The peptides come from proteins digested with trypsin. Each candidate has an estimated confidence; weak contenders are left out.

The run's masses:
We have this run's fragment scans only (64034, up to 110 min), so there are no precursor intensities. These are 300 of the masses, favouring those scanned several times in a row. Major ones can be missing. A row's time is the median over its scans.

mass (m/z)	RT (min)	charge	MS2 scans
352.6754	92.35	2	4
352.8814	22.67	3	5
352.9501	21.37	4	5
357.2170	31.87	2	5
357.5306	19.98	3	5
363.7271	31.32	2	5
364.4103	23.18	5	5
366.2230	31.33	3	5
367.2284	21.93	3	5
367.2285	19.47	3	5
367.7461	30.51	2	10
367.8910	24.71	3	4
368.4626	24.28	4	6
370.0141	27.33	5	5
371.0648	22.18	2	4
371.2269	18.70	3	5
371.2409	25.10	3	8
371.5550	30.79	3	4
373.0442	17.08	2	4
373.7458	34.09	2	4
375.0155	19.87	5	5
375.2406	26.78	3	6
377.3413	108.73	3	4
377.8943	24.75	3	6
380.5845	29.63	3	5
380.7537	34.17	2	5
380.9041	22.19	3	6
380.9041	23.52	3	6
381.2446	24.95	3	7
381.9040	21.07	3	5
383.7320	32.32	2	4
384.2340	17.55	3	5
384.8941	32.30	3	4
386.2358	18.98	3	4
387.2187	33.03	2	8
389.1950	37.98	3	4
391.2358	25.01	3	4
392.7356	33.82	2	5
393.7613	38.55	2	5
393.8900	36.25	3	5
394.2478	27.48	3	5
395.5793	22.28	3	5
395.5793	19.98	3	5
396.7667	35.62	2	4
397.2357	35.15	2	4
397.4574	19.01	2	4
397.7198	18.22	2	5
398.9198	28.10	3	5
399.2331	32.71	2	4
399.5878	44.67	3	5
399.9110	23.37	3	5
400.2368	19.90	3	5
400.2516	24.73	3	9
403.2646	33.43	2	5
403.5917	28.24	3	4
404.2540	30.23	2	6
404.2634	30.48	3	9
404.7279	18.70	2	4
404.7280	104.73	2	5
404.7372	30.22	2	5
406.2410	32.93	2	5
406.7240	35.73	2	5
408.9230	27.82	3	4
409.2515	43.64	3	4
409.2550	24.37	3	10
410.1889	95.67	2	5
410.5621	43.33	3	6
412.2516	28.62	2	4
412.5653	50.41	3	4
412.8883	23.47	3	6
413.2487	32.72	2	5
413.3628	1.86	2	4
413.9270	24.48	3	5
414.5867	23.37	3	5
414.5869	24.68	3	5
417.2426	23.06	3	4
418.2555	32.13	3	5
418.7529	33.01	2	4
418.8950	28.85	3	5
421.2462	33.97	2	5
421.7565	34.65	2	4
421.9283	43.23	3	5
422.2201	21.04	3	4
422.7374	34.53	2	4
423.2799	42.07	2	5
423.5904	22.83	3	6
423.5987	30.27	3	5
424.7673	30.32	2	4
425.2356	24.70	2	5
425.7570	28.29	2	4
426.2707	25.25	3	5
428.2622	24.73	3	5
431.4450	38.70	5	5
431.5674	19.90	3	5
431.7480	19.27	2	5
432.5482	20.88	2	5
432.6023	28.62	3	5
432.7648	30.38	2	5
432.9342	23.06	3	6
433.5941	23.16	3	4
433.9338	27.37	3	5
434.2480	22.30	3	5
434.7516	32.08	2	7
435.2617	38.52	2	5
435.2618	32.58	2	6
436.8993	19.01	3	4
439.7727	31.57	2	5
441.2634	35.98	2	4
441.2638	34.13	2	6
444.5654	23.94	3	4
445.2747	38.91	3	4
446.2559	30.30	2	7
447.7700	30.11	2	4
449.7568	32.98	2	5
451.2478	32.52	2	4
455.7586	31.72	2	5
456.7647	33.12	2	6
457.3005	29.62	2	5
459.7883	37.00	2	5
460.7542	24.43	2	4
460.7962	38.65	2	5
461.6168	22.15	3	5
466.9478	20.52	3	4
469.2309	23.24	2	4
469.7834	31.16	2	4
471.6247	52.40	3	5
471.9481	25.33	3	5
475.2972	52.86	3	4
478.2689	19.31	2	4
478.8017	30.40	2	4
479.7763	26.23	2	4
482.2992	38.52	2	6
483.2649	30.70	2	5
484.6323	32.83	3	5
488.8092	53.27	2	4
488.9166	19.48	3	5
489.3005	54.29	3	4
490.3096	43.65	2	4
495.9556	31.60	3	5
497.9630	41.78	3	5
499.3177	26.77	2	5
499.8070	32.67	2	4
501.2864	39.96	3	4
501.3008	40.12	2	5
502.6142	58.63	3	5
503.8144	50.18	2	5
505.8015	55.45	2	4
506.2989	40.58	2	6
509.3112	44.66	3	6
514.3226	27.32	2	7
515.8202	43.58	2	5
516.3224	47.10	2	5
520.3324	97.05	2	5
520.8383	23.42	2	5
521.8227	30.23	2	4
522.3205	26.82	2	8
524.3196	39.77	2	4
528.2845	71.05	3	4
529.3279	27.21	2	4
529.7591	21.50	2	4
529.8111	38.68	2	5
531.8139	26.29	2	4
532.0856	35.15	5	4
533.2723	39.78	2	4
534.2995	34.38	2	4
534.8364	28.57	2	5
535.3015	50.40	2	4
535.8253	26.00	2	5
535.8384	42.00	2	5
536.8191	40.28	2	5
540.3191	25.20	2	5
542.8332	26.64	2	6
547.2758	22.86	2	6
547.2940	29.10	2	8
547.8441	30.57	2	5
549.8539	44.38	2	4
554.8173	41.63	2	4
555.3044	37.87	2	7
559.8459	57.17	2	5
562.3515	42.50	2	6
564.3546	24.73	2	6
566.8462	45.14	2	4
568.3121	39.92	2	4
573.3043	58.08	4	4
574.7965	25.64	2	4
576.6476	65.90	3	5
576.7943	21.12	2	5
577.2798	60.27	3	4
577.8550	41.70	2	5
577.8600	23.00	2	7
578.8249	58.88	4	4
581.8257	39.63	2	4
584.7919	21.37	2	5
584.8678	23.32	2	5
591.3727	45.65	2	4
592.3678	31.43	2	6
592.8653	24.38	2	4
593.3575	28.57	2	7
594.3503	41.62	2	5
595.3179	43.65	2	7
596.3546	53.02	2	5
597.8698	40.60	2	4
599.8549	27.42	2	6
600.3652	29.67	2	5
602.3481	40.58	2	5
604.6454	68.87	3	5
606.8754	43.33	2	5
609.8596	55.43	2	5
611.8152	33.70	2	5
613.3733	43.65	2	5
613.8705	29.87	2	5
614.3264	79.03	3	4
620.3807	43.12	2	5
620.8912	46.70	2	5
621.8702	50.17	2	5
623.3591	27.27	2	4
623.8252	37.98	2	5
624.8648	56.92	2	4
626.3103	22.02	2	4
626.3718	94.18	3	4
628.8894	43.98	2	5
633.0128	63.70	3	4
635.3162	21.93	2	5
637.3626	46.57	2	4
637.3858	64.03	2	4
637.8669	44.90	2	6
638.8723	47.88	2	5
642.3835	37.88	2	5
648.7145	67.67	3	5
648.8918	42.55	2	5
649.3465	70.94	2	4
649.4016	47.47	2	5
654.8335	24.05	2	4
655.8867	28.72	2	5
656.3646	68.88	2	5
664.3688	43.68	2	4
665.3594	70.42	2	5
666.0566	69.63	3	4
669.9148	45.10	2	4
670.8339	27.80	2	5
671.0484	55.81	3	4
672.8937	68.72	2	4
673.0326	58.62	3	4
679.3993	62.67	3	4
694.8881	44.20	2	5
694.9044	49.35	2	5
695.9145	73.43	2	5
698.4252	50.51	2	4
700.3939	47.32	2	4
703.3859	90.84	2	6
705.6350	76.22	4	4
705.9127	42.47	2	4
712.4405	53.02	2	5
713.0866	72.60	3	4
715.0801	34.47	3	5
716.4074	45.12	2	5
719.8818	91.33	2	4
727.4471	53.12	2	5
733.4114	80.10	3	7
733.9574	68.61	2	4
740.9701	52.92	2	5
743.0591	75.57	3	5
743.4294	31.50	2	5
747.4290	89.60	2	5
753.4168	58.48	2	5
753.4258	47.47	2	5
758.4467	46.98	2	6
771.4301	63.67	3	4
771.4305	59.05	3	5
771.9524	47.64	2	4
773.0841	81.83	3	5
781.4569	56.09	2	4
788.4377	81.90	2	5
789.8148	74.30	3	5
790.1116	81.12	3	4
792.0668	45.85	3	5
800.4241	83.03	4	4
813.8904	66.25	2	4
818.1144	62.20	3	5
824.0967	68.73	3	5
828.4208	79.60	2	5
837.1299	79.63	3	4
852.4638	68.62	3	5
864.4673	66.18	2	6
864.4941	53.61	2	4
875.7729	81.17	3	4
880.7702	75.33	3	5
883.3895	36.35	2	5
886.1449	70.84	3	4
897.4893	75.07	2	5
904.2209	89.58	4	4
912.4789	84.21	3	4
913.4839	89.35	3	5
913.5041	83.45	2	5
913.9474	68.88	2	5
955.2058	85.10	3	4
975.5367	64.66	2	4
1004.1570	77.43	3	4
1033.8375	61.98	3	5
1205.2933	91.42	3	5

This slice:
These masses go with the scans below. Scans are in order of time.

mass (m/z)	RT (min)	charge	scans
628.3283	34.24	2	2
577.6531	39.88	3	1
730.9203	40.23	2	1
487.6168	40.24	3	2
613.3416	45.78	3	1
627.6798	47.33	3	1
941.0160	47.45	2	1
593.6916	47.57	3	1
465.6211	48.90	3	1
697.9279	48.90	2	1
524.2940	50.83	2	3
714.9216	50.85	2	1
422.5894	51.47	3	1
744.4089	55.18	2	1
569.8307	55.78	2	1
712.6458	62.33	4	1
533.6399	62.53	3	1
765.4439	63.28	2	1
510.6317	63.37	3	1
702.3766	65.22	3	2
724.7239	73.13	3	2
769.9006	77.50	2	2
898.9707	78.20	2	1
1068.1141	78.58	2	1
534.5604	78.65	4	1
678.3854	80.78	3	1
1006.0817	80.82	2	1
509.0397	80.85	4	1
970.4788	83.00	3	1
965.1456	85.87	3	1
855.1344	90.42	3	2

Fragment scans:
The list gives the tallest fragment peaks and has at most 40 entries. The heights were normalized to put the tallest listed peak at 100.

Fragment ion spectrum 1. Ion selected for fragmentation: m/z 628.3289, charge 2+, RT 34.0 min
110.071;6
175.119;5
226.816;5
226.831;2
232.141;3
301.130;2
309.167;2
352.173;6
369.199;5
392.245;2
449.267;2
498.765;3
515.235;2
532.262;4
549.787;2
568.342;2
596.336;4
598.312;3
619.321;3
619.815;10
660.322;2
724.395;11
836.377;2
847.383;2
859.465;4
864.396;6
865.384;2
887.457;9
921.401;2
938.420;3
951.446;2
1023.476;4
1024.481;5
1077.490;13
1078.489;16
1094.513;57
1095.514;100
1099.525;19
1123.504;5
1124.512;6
Candidate: (+304.21)-SGFQYHGR
ID confidence: 99%
Ion assignments: 175.119 y1, 232.141 y2, 369.199 y3, 532.262 y4, 660.322 y5, 392.245 b1, 449.267 b2, 596.336 b3, 724.395 b4, 887.457 b5, 352.173 y3-NH3, 515.235 y4-NH3, 847.383 y7-NH3, 568.342 a3, 859.465 a5, 619.321 prec-H2O++, 619.815 prec-NH3++, 110.071 imm(H)

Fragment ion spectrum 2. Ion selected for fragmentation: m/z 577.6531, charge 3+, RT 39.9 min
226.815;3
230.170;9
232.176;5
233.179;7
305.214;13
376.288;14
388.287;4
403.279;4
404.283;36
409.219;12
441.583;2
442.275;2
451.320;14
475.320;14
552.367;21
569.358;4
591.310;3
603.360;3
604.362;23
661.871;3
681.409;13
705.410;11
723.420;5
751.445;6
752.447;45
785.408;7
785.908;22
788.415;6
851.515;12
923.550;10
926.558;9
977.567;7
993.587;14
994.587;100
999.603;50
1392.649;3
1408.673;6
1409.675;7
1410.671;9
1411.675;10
Candidate: (+304.21)-HEGFK(+304.21)DAYR
ID confidence: 90%
Ion assignments: 409.219 y3, 442.275 b1, 604.362 b5++, 661.871 b6++, 305.214 whole tag

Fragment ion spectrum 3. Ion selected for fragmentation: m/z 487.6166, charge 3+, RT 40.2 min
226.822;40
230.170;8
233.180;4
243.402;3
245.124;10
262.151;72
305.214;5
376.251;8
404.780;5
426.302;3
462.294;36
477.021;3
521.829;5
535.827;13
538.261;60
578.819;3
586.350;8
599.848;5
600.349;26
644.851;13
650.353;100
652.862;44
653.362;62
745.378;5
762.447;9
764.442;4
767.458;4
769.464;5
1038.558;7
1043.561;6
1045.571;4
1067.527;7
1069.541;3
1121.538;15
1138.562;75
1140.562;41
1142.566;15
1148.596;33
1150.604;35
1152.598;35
Candidate: (+304.21)-AK(+304.21)DFESR
ID confidence: 95%
Ion assignments: 262.151 y2, 538.261 y4, 376.251 b1, 404.780 b2++, 462.294 b3++, 535.827 b4++, 600.349 b5++, 245.124 y2-NH3, 305.214 whole tag

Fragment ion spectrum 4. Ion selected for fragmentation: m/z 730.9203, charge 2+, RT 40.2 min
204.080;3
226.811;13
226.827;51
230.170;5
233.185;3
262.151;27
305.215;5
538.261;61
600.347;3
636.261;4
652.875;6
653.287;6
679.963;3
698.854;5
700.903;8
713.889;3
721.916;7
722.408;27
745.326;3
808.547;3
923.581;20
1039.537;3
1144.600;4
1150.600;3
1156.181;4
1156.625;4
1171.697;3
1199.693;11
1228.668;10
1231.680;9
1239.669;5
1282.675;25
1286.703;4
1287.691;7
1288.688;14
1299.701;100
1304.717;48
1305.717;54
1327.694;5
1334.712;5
The same neutral mass as scan 3, at another charge and at about the same time. Recurring here: that scan's b5++, y2 and y4.
Candidate: (+304.21)-AK(+304.21)DFESR
ID confidence: 90%
Ion assignments: 262.151 y2, 538.261 y4, 653.287 y5, 808.547 b2, 923.581 b3, 1199.693 b5, 600.347 b5++, 1286.703 b6, 636.261 y5-NH3, 1171.697 a5, 721.916 prec-H2O++, 722.408 prec-NH3++, 305.215 whole tag

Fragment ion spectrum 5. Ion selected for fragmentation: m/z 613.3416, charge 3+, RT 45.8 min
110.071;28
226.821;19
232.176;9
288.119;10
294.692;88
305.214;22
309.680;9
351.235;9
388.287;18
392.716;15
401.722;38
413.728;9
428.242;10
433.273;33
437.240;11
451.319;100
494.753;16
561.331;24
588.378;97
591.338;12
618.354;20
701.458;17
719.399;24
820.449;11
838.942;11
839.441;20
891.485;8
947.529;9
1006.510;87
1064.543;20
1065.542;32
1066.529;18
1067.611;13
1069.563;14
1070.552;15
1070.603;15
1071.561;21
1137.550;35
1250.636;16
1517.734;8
Candidate: (+304.21)-QQGTTADMIHK(+304.21)
ID confidence: 99%
Ion assignments: 451.319 y1, 588.378 y2, 294.692 y2++, 701.458 y3, 351.235 y3++, 947.529 y5, 433.273 b1, 561.331 b2, 618.354 b3, 719.399 b4, 820.449 b5, 891.485 b6, 1006.510 b7, 1137.550 b8, 1250.636 b9, 288.119 TAD internal, 110.071 imm(H), 305.214 whole tag

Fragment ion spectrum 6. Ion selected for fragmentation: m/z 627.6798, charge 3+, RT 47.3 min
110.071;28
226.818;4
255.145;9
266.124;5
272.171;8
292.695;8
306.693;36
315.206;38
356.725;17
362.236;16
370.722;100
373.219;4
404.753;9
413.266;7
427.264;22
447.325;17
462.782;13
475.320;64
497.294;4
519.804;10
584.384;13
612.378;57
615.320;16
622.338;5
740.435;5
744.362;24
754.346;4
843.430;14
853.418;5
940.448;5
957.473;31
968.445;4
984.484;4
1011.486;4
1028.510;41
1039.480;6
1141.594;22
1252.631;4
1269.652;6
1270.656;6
Candidate: (+304.21)-GIHQLANVENQTPR
ID confidence: 99%
Ion assignments: 272.171 y2, 373.219 y3, 615.320 y5, 744.362 y6, 843.430 y7, 957.473 y8, 1028.510 y9, 1141.594 y10, 1269.652 y11, 362.236 b1, 475.320 b2, 612.378 b3, 306.693 b3++, 740.435 b4, 370.722 b4++, 427.264 b5++, 462.782 b6++, 519.804 b7++, 255.145 y2-NH3, 940.448 y8-NH3, 1011.486 y9-NH3, 1252.631 y11-NH3, 447.325 a2, 584.384 a3, 266.124 HQ internal, 110.071 imm(H), 1270.656 y11 iso1

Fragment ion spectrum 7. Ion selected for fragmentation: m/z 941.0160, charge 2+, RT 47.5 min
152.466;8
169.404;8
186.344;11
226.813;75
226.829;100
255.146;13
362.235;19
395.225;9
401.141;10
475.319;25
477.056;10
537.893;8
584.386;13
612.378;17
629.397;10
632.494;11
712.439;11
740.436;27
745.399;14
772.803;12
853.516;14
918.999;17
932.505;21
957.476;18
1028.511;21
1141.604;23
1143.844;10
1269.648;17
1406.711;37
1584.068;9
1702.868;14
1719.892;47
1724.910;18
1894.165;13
Same neutral mass as scan 6, at another charge and at about the same time. Recurring here: scan 6's b1, b2, b3, b4, y8, y9, y10 and y11.
Candidate: (+304.21)-GIHQLANVENQTPR
ID confidence: 90%
Ion assignments: 957.476 y8, 1028.511 y9, 1141.604 y10, 1269.648 y11, 1406.711 y12, 362.235 b1, 475.319 b2, 612.378 b3, 740.436 b4, 853.516 b5, 255.146 y2-NH3, 584.386 a3, 712.439 a4, 932.505 prec-NH3++

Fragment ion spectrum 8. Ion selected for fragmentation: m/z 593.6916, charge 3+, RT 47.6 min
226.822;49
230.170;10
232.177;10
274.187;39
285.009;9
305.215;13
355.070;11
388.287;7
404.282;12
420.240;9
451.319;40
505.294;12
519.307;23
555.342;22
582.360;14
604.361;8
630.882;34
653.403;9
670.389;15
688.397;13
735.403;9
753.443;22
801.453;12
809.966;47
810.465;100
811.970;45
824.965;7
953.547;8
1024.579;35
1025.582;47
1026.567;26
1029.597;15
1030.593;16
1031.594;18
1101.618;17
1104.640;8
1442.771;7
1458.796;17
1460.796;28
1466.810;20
Candidate: (+304.21)-VDGTK(+304.21)PVAEVR
ID confidence: 99%
Ion assignments: 274.187 y2, 670.389 y6, 630.882 y9++, 688.397 y10++, 404.282 b1, 519.307 b2, 555.342 b5++, 653.403 b7++, 753.443 b9++, 305.215 whole tag

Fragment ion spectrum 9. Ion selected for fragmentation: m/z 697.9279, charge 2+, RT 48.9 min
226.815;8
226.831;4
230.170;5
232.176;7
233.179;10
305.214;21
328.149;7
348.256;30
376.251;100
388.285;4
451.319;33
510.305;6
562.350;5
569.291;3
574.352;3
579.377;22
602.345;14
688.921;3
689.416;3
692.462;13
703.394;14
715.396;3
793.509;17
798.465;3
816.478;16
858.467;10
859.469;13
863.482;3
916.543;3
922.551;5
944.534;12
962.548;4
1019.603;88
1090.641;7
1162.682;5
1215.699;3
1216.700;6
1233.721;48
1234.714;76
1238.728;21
Candidate: (+304.21)-APETLQK(+304.21)
ID confidence: 99%
Ion assignments: 451.319 y1, 579.377 y2, 692.462 y3, 793.509 y4, 922.551 y5, 1019.603 y6, 510.305 y6++, 376.251 b1, 602.345 b3, 703.394 b4, 816.478 b5, 944.534 b6, 562.350 y2-NH3, 798.465 b5-H2O, 348.256 a1, 574.352 a3, 916.543 a6, 688.921 prec-H2O++, 689.416 prec-NH3++, 328.149 PET internal, 569.291 PETLQ internal, 305.214 whole tag

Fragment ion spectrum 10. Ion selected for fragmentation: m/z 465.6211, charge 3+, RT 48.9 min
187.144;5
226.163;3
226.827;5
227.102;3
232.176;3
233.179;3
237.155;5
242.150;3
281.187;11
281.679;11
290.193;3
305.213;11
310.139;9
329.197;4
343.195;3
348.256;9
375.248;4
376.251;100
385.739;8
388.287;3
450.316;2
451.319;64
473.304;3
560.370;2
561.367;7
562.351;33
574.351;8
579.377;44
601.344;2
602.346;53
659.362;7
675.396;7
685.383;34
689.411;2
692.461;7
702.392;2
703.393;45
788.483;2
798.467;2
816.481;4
Same neutral mass as scan 9, at another charge and at about the same time. Recurring here: scan 9's b1, b3, b4, b5, y1, y2 and y3.
Candidate: (+304.21)-APETLQK(+304.21)
ID confidence: 99%
Ion assignments: 451.319 y1, 226.163 y1++, 579.377 y2, 290.193 y2++, 692.461 y3, 376.251 b1, 473.304 b2, 602.346 b3, 703.393 b4, 816.481 b5, 561.367 y2-H2O, 562.351 y2-NH3, 281.679 y2-NH3++, 685.383 b4-H2O, 798.467 b5-H2O, 348.256 a1, 574.351 a3, 675.396 a4, 788.483 a5, 227.102 PE internal, 242.150 LQ internal, 343.195 TLQ internal, 305.213 whole tag

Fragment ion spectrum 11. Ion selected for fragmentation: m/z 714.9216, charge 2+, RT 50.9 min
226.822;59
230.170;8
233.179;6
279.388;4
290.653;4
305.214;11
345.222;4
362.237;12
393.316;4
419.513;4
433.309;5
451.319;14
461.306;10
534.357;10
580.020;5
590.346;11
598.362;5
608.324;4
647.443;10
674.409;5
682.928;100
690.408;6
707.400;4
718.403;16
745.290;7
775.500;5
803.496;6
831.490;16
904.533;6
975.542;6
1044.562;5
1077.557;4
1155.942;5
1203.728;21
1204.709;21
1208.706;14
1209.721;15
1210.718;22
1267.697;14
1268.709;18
Candidate: (+304.21)-GVEQLM(+15.99)K(+304.21)
ID confidence: 99%
Ion assignments: 451.319 y1, 598.362 y2, 362.237 b1, 461.306 b2, 590.346 b3, 718.403 b4, 831.490 b5, 534.357 y2-CH4SO, 647.443 y3-CH4SO, 775.500 y4-CH4SO, 433.309 a2, 690.408 a4, 803.496 a5, 682.928 prec-CH4SO++, 305.214 whole tag

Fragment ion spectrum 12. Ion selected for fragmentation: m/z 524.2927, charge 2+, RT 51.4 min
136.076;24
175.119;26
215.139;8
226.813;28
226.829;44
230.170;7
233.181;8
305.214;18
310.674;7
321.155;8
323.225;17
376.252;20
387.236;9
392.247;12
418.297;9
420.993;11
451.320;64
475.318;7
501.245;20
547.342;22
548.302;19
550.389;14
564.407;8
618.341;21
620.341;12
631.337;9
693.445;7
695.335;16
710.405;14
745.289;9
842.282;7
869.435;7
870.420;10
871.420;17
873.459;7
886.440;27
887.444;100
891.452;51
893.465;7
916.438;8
Candidate: unidentified

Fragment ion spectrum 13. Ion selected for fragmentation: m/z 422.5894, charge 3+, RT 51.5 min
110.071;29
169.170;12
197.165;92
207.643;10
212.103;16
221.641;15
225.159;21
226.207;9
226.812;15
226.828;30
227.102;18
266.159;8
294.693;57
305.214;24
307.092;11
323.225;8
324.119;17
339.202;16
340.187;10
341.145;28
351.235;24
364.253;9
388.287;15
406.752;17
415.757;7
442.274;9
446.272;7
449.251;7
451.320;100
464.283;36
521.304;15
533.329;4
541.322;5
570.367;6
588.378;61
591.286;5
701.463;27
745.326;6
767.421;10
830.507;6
Candidate: (+304.21)-EELTRRR picked at isotope +2
ID confidence: 75%
Other contenders: something unlisted (25%)
Ion assignments: 588.378 y4, 294.693 y4++, 701.463 y5, 351.235 y5++, 830.507 y6, 415.757 y6++, 570.367 y4-H2O, 406.752 y6-H2O++

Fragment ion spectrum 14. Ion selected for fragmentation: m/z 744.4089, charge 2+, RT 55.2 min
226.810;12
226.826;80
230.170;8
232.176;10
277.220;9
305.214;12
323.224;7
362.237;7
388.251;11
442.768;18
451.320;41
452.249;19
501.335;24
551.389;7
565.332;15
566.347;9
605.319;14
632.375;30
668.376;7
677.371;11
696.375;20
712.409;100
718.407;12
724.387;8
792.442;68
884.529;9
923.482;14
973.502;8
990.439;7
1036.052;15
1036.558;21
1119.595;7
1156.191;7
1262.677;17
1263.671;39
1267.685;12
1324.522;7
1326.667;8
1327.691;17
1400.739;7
Candidate: (+304.21)-M(+15.99)LMPEDK(+304.21)
ID confidence: 98%
Ion assignments: 451.320 y1, 566.347 y2, 792.442 y4, 923.482 y5, 1036.558 y6, 452.249 b1, 565.332 b2, 696.375 b3, 501.335 b2-CH4SO, 632.375 b3-CH4SO, 973.502 b6-CH4SO, 668.376 a3, 712.409 prec-CH4SO++, 305.214 whole tag

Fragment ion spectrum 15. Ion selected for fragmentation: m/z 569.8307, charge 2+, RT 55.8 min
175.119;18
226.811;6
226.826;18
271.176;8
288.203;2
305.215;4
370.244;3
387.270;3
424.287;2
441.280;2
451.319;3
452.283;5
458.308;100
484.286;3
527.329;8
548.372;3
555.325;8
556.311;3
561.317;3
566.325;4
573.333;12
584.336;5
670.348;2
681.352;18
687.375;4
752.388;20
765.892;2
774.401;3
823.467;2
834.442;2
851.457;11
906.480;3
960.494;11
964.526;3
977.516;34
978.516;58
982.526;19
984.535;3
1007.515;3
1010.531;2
Candidate: (+304.21)-FNDAVIR
ID confidence: 99%
Ion assignments: 175.119 y1, 288.203 y2, 387.270 y3, 458.308 y4, 573.333 y5, 687.375 y6, 452.283 b1, 566.325 b2, 681.352 b3, 752.388 b4, 851.457 b5, 271.176 y2-NH3, 370.244 y3-NH3, 441.280 y4-NH3, 555.325 y5-H2O, 556.311 y5-NH3, 670.348 y6-NH3, 424.287 a1, 823.467 a5, 561.317 prec-NH3++, 305.215 whole tag

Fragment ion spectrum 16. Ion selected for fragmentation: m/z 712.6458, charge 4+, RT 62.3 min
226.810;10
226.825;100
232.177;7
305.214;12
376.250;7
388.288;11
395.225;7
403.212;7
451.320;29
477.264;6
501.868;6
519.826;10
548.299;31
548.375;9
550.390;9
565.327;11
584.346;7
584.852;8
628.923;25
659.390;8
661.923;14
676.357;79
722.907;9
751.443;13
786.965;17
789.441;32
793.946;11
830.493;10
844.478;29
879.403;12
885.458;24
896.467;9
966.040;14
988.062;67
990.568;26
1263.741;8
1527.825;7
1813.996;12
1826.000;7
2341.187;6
Candidate: (+304.21)-AGDQIQSGVDAAIK(+304.21)PGNTLPMR
ID confidence: 99%
Ion assignments: 403.212 y3, 885.458 y8, 659.390 y9++, 751.443 y11++, 786.965 y12++, 844.478 y13++, 966.040 y16++, 376.250 b1, 548.299 b3, 676.357 b4, 789.441 b5, 305.214 whole tag

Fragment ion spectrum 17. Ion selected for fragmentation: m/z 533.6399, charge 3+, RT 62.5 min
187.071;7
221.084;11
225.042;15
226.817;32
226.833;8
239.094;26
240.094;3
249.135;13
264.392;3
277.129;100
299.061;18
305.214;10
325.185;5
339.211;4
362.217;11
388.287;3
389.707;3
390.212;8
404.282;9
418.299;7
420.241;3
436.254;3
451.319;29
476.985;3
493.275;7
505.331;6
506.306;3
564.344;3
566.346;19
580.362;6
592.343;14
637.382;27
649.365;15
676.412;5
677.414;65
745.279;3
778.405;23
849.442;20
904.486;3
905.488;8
Candidate: (+304.21)-MGVGEAIADK(+304.21)
ID confidence: 99%
Ion assignments: 451.319 y1, 566.346 y2, 637.382 y3, 436.254 b1, 493.275 b2, 592.343 b3, 649.365 b4, 778.405 b5, 849.442 b6, 564.344 a3, 305.214 whole tag

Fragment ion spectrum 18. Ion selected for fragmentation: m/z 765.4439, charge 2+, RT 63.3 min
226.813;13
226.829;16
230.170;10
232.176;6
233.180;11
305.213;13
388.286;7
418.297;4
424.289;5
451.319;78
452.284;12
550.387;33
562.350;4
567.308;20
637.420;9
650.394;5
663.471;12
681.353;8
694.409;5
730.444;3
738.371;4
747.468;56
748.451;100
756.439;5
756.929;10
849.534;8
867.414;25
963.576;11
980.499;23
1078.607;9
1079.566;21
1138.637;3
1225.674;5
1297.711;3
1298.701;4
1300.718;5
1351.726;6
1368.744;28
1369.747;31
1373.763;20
Candidate: (+304.21)-FDNGELVK(+304.21)
ID confidence: 99%
Ion assignments: 451.319 y1, 550.387 y2, 663.471 y3, 849.534 y5, 963.576 y6, 1078.607 y7, 452.284 b1, 567.308 b2, 681.353 b3, 738.371 b4, 867.414 b5, 980.499 b6, 1079.566 b7, 424.289 a1, 756.439 prec-H2O++, 756.929 prec-NH3++, 305.213 whole tag

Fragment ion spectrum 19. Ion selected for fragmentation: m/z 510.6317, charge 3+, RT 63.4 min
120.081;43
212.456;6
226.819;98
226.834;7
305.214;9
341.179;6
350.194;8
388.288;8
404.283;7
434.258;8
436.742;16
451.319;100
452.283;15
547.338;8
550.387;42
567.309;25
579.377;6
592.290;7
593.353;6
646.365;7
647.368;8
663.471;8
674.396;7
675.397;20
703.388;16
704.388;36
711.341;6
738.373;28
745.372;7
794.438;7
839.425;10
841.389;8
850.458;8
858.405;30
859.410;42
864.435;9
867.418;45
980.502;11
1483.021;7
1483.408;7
The same neutral mass as scan 18, at another charge and at about the same time. Recurring here: that scan's b1, b2, b4, b5, b6, y1, y2 and y3.
Candidate: (+304.21)-FDNGELVK(+304.21)
ID confidence: 99%
Ion assignments: 451.319 y1, 550.387 y2, 663.471 y3, 452.283 b1, 567.309 b2, 738.373 b4, 867.418 b5, 980.502 b6, 839.425 a5, 120.081 imm(F), 305.214 whole tag

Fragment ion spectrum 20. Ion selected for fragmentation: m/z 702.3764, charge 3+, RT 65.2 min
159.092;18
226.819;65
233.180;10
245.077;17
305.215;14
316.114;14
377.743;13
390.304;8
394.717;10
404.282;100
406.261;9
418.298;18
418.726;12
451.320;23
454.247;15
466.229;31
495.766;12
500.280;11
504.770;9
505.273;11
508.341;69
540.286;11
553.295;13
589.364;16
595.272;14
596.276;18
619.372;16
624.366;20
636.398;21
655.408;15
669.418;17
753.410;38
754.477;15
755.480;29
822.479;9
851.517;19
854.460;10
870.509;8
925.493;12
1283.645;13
Candidate: (+304.21)-TFAETATAGEWQGK(+304.21)
ID confidence: 99%
Ion assignments: 451.320 y1, 508.341 y2, 636.398 y3, 822.479 y4, 504.770 y6++, 540.286 y7++, 406.261 b1, 624.366 b3, 753.410 b4, 854.460 b5, 925.493 b6, 1283.645 b10, 619.372 y3-NH3, 495.766 y6-H2O++, 159.092 imm(W), 305.215 whole tag, 505.273 y6++ iso1

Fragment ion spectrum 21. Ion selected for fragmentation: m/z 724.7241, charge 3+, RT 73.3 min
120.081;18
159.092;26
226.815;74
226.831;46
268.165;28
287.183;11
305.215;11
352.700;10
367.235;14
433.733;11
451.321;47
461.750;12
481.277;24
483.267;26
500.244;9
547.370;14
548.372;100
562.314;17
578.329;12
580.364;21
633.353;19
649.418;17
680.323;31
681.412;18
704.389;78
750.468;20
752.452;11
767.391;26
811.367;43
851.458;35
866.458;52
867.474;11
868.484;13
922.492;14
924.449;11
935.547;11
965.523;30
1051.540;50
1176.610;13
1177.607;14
Candidate: (+304.21)-AADAAFAEWGQTTPK(+304.21)
ID confidence: 99%
Ion assignments: 451.321 y1, 548.372 y2, 649.418 y3, 750.468 y4, 935.547 y6, 562.314 b3, 633.353 b4, 704.389 b5, 851.458 b6, 922.492 b7, 1051.540 b8, 120.081 imm(F), 159.092 imm(W), 305.215 whole tag

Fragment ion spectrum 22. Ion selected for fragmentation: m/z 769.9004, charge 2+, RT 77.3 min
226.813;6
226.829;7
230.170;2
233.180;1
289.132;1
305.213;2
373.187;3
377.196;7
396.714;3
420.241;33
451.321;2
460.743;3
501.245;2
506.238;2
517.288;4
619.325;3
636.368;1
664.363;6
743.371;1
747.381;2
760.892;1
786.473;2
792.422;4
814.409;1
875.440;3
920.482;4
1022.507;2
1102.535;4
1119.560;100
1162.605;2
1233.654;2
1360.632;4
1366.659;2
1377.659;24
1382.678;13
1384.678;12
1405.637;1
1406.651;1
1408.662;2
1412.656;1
Candidate: (+304.21)-DPFQQLEAMR
ID confidence: 99%
Ion assignments: 377.196 y3, 506.238 y4, 619.325 y5, 747.381 y6, 875.440 y7, 1022.507 y8, 1119.560 y9, 420.241 b1, 517.288 b2, 664.363 b3, 792.422 b4, 920.482 b5, 1162.605 b7, 1233.654 b8, 289.132 y2-NH3, 1102.535 y9-NH3, 636.368 a3, 760.892 prec-H2O++, 373.187 PFQ internal, 501.245 PFQQ internal, 743.371 PFQQLE internal, 305.213 whole tag

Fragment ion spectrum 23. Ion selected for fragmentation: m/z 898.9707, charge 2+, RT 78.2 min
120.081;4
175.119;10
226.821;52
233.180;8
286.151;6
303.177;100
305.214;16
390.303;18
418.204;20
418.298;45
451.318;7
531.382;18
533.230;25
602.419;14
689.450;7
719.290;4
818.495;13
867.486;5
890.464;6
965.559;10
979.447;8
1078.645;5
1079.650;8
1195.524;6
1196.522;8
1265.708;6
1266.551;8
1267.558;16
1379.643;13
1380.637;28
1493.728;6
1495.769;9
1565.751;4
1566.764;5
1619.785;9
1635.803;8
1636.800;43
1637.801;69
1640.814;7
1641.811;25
Candidate: (+304.21)-IIASEFLADDDQR
ID confidence: 99%
Ion assignments: 175.119 y1, 303.177 y2, 418.204 y3, 533.230 y4, 719.290 y6, 979.447 y8, 1195.524 y10, 1266.551 y11, 1379.643 y12, 418.298 b1, 531.382 b2, 602.419 b3, 689.450 b4, 818.495 b5, 965.559 b6, 1078.645 b7, 286.151 y2-NH3, 390.303 a1, 890.464 prec-NH3++, 120.081 imm(F), 305.214 whole tag, 1196.522 y10 iso1

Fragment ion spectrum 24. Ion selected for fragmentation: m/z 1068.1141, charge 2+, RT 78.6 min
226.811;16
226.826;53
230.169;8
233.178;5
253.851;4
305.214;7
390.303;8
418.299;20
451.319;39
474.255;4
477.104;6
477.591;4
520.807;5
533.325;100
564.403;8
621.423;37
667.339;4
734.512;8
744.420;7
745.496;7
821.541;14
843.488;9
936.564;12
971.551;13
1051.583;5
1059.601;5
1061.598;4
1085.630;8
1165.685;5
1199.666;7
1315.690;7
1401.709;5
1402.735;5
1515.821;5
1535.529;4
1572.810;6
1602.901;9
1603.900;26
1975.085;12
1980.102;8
Candidate: (+304.21)-LDPNVQLDDSIGIK(+304.21)
ID confidence: 99%
Ion assignments: 451.319 y1, 564.403 y2, 621.423 y3, 734.512 y4, 821.541 y5, 936.564 y6, 1051.583 y7, 1602.901 y12, 418.299 b1, 533.325 b2, 744.420 b4, 843.488 b5, 971.551 b6, 1199.666 b8, 1401.709 b10, 390.303 a1, 1059.601 prec-NH3++, 667.339 PNVQLD internal, 305.214 whole tag

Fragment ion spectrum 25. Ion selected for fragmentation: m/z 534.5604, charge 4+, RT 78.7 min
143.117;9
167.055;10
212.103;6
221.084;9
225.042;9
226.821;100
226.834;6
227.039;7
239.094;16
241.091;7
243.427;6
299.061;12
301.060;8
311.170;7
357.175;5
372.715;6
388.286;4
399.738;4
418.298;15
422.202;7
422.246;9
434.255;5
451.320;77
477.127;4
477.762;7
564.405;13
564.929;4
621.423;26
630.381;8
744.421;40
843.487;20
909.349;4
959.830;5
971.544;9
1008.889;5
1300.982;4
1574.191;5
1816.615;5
The same neutral mass as scan 24, in a different charge state and at about the same time. Shared peaks include that scan's b1, b4, b5, b6, y1, y2 and y3.
Candidate: (+304.21)-LDPNVQLDDSIGIK(+304.21)
ID confidence: 99%
Ion assignments: 451.320 y1, 564.405 y2, 621.423 y3, 418.298 b1, 630.381 b3, 744.421 b4, 843.487 b5, 971.544 b6, 212.103 PN internal, 311.170 PNV internal, 357.175 QLD internal

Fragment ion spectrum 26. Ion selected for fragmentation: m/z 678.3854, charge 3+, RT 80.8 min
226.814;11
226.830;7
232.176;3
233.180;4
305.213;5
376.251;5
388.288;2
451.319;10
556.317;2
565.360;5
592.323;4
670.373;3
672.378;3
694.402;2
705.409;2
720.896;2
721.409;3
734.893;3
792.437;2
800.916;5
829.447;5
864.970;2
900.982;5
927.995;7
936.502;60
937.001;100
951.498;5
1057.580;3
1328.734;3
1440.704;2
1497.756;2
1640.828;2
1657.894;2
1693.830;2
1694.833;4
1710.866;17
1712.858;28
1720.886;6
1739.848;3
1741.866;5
Candidate: (+304.21)-ASEISALIVEEGGK(+304.21) + a sodium ion in place of a proton (+21.982 Da) (site open)
ID confidence: 40%
Other contenders: something unlisted (60%)
Ion assignments: 451.319 y1, 565.360 y3, 694.402 y4, 1057.580 y7, 1328.734 y10, 721.409 y11++, 1657.894 y13, 829.447 y13++, 376.251 b1, 592.323 b3, 705.409 b4, 792.437 b5, 672.378 prec-H2O+++, 305.213 whole tag

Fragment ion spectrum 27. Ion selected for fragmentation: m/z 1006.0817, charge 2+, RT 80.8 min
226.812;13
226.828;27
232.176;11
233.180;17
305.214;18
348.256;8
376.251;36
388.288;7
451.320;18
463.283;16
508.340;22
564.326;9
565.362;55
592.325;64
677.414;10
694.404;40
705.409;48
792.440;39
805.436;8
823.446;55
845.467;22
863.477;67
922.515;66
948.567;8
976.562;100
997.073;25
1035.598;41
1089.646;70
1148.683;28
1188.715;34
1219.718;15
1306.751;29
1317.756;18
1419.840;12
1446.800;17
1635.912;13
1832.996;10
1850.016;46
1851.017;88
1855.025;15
Candidate: (+304.21)-ASEISALIVEEGGK(+304.21)
ID confidence: 99%
Ion assignments: 451.320 y1, 508.340 y2, 565.362 y3, 694.404 y4, 823.446 y5, 922.515 y6, 1035.598 y7, 1148.683 y8, 1219.718 y9, 1306.751 y10, 1419.840 y11, 1635.912 y13, 376.251 b1, 463.283 b2, 592.325 b3, 705.409 b4, 792.440 b5, 863.477 b6, 976.562 b7, 1089.646 b8, 1188.715 b9, 1317.756 b10, 1446.800 b11, 805.436 y5-H2O, 845.467 b6-H2O, 348.256 a1, 564.326 a3, 677.414 a4, 948.567 a7, 997.073 prec-H2O++, 305.214 whole tag

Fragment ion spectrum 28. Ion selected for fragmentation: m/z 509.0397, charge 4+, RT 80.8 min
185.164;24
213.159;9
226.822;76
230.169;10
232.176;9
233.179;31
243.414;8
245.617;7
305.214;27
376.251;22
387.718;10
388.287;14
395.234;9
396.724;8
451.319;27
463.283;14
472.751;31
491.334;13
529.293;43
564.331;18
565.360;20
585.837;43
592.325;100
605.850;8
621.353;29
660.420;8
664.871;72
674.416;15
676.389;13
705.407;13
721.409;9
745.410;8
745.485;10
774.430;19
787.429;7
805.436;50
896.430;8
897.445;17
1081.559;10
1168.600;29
Against scan 27, the neutral mass is about 21.98 Da heavier. Shared peaks include that scan's b1, b2, b3, b4, y1 and y3.
Candidate: (+304.21)-ASEISALIVEEGGK(+304.21) plus a sodium ion in place of a proton (+21.982 Da), site not determined
ID confidence: 90%
Ion assignments: 451.319 y1, 565.360 y3, 472.751 y6++, 529.293 y7++, 585.837 y8++, 621.353 y9++, 664.871 y10++, 721.409 y11++, 376.251 b1, 463.283 b2, 592.325 b3, 705.407 b4, 676.389 y4-H2O, 774.430 b5-H2O, 564.331 a3, 185.164 IV-CO internal, 213.159 IV internal, 305.214 whole tag

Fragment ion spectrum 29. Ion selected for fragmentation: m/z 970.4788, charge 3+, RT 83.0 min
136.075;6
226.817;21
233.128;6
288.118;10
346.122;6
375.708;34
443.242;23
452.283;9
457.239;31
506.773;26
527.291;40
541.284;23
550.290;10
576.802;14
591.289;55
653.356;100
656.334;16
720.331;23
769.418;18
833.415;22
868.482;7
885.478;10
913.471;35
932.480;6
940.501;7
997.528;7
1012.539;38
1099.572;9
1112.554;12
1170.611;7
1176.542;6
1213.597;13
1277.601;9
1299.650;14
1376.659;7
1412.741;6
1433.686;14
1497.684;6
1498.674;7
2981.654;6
Candidate: (+304.21)-FSNPYVSAELGYTDEVIEPAM(+15.99)TR
ID confidence: 99%
Ion assignments: 591.289 y5, 720.331 y6, 833.415 y7, 932.480 y8, 1277.601 y11, 1497.684 y13, 452.283 b1, 653.356 b3, 913.471 b5, 1012.539 b6, 1099.572 b7, 1170.611 b8, 1299.650 b9, 1412.741 b10, 527.291 y5-CH4SO, 656.334 y6-CH4SO, 769.418 y7-CH4SO, 868.482 y8-CH4SO, 997.528 y9-CH4SO, 1112.554 y10-CH4SO, 1213.597 y11-CH4SO, 1376.659 y12-CH4SO, 1433.686 y13-CH4SO, 885.478 a5, 288.118 SAE internal, 346.122 TDE internal, 136.075 imm(Y)

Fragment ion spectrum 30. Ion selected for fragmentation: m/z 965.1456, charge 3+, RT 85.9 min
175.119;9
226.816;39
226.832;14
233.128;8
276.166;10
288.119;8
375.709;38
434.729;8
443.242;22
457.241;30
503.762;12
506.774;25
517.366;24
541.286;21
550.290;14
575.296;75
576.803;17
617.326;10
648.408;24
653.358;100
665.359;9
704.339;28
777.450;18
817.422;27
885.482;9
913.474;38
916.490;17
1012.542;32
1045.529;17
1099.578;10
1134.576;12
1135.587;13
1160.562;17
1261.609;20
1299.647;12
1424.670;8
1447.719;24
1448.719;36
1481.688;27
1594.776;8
Against scan 29, this peptide measures about 16.00 Da lighter. The peaks in common include scan 29's b3, b5, b6, b7 and b9. Shifted by that mass: scan 29's y5 to 575.296, y6 to 704.339, y7 to 817.422, y8 to 916.490, y11 to 1261.609.
Candidate: (+304.21)-FSNPYVSAELGYTDEVIEPAMTR
ID confidence: 99%
Ion assignments: 175.119 y1, 276.166 y2, 575.296 y5, 704.339 y6, 817.422 y7, 916.490 y8, 1045.529 y9, 1160.562 y10, 1261.609 y11, 1424.670 y12, 1481.688 y13, 1594.776 y14, 653.358 b3, 913.474 b5, 1012.542 b6, 1099.578 b7, 1299.647 b9, 885.482 a5, 288.119 SAE internal
Further peaks fit a co-eluting peptide: (+304.21)-LVMENDQVVLPSQGQAVDFLETR (3+, m/z 964.84): 517.366 b2, 648.408 b3, 665.359 y5, 777.450 b4, 1134.576 b7, 1447.719 y13

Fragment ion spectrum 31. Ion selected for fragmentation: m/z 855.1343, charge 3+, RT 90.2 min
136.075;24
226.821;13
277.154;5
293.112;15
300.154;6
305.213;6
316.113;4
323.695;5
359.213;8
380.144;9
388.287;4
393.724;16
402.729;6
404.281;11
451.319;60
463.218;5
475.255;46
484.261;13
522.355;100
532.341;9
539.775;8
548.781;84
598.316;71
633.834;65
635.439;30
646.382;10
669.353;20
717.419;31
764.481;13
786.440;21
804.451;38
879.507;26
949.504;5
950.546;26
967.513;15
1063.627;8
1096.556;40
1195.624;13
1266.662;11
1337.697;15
Candidate: (+304.21)-VQNASYQ(+0.98)VAAYLADEIAK(+304.21)
ID confidence: 99%
Ion assignments: 451.319 y1, 522.355 y2, 635.439 y3, 764.481 y4, 879.507 y5, 950.546 y6, 1063.627 y7, 404.281 b1, 532.341 b2, 646.382 b3, 717.419 b4, 804.451 b5, 967.513 b6, 1096.556 b7, 1195.624 b8, 1266.662 b9, 1337.697 b10, 786.440 b5-H2O, 949.504 b6-H2O, 277.154 YL internal, 293.112 YQ(+0.98) internal, 300.154 Q(+0.98)VA internal, 316.113 ADE internal, 380.144 SYQ(+0.98) internal, 463.218 YQ(+0.98)VA internal, 136.075 imm(Y), 305.213 whole tag

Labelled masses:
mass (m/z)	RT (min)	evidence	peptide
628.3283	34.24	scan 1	(+304.21)-SGFQYHGR
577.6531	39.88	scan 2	(+304.21)-HEGFK(+304.21)DAYR
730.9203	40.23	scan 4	(+304.21)-AK(+304.21)DFESR
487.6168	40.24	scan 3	(+304.21)-AK(+304.21)DFESR
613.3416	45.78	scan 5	(+304.21)-QQGTTADMIHK(+304.21)
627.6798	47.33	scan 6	(+304.21)-GIHQLANVENQTPR
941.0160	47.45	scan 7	(+304.21)-GIHQLANVENQTPR
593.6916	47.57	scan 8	(+304.21)-VDGTK(+304.21)PVAEVR
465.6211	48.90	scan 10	(+304.21)-APETLQK(+304.21)
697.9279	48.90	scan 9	(+304.21)-APETLQK(+304.21)
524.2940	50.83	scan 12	unknown
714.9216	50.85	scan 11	(+304.21)-GVEQLM(+15.99)K(+304.21)
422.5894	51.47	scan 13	(+304.21)-EELTRRR picked at isotope +2 (uncertain)
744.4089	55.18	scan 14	(+304.21)-M(+15.99)LMPEDK(+304.21)
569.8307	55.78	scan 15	(+304.21)-FNDAVIR
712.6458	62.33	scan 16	(+304.21)-AGDQIQSGVDAAIK(+304.21)PGNTLPMR
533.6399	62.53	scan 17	(+304.21)-MGVGEAIADK(+304.21)
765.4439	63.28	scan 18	(+304.21)-FDNGELVK(+304.21)
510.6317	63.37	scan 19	(+304.21)-FDNGELVK(+304.21)
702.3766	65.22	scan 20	(+304.21)-TFAETATAGEWQGK(+304.21)
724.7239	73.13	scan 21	(+304.21)-AADAAFAEWGQTTPK(+304.21)
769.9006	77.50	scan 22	(+304.21)-DPFQQLEAMR
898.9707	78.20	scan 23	(+304.21)-IIASEFLADDDQR
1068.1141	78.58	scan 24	(+304.21)-LDPNVQLDDSIGIK(+304.21)
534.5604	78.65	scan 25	(+304.21)-LDPNVQLDDSIGIK(+304.21)
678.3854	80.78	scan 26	(+304.21)-ASEISALIVEEGGK(+304.21) plus a sodium ion in place of a proton (+21.982 Da), site not determined (only a guess)
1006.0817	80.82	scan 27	(+304.21)-ASEISALIVEEGGK(+304.21)
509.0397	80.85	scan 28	(+304.21)-ASEISALIVEEGGK(+304.21) with a sodium ion in place of a proton (+21.982 Da); the site is not settled
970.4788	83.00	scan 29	(+304.21)-FSNPYVSAELGYTDEVIEPAM(+15.99)TR
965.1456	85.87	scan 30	(+304.21)-FSNPYVSAELGYTDEVIEPAMTR
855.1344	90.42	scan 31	(+304.21)-VQNASYQ(+0.98)VAAYLADEIAK(+304.21)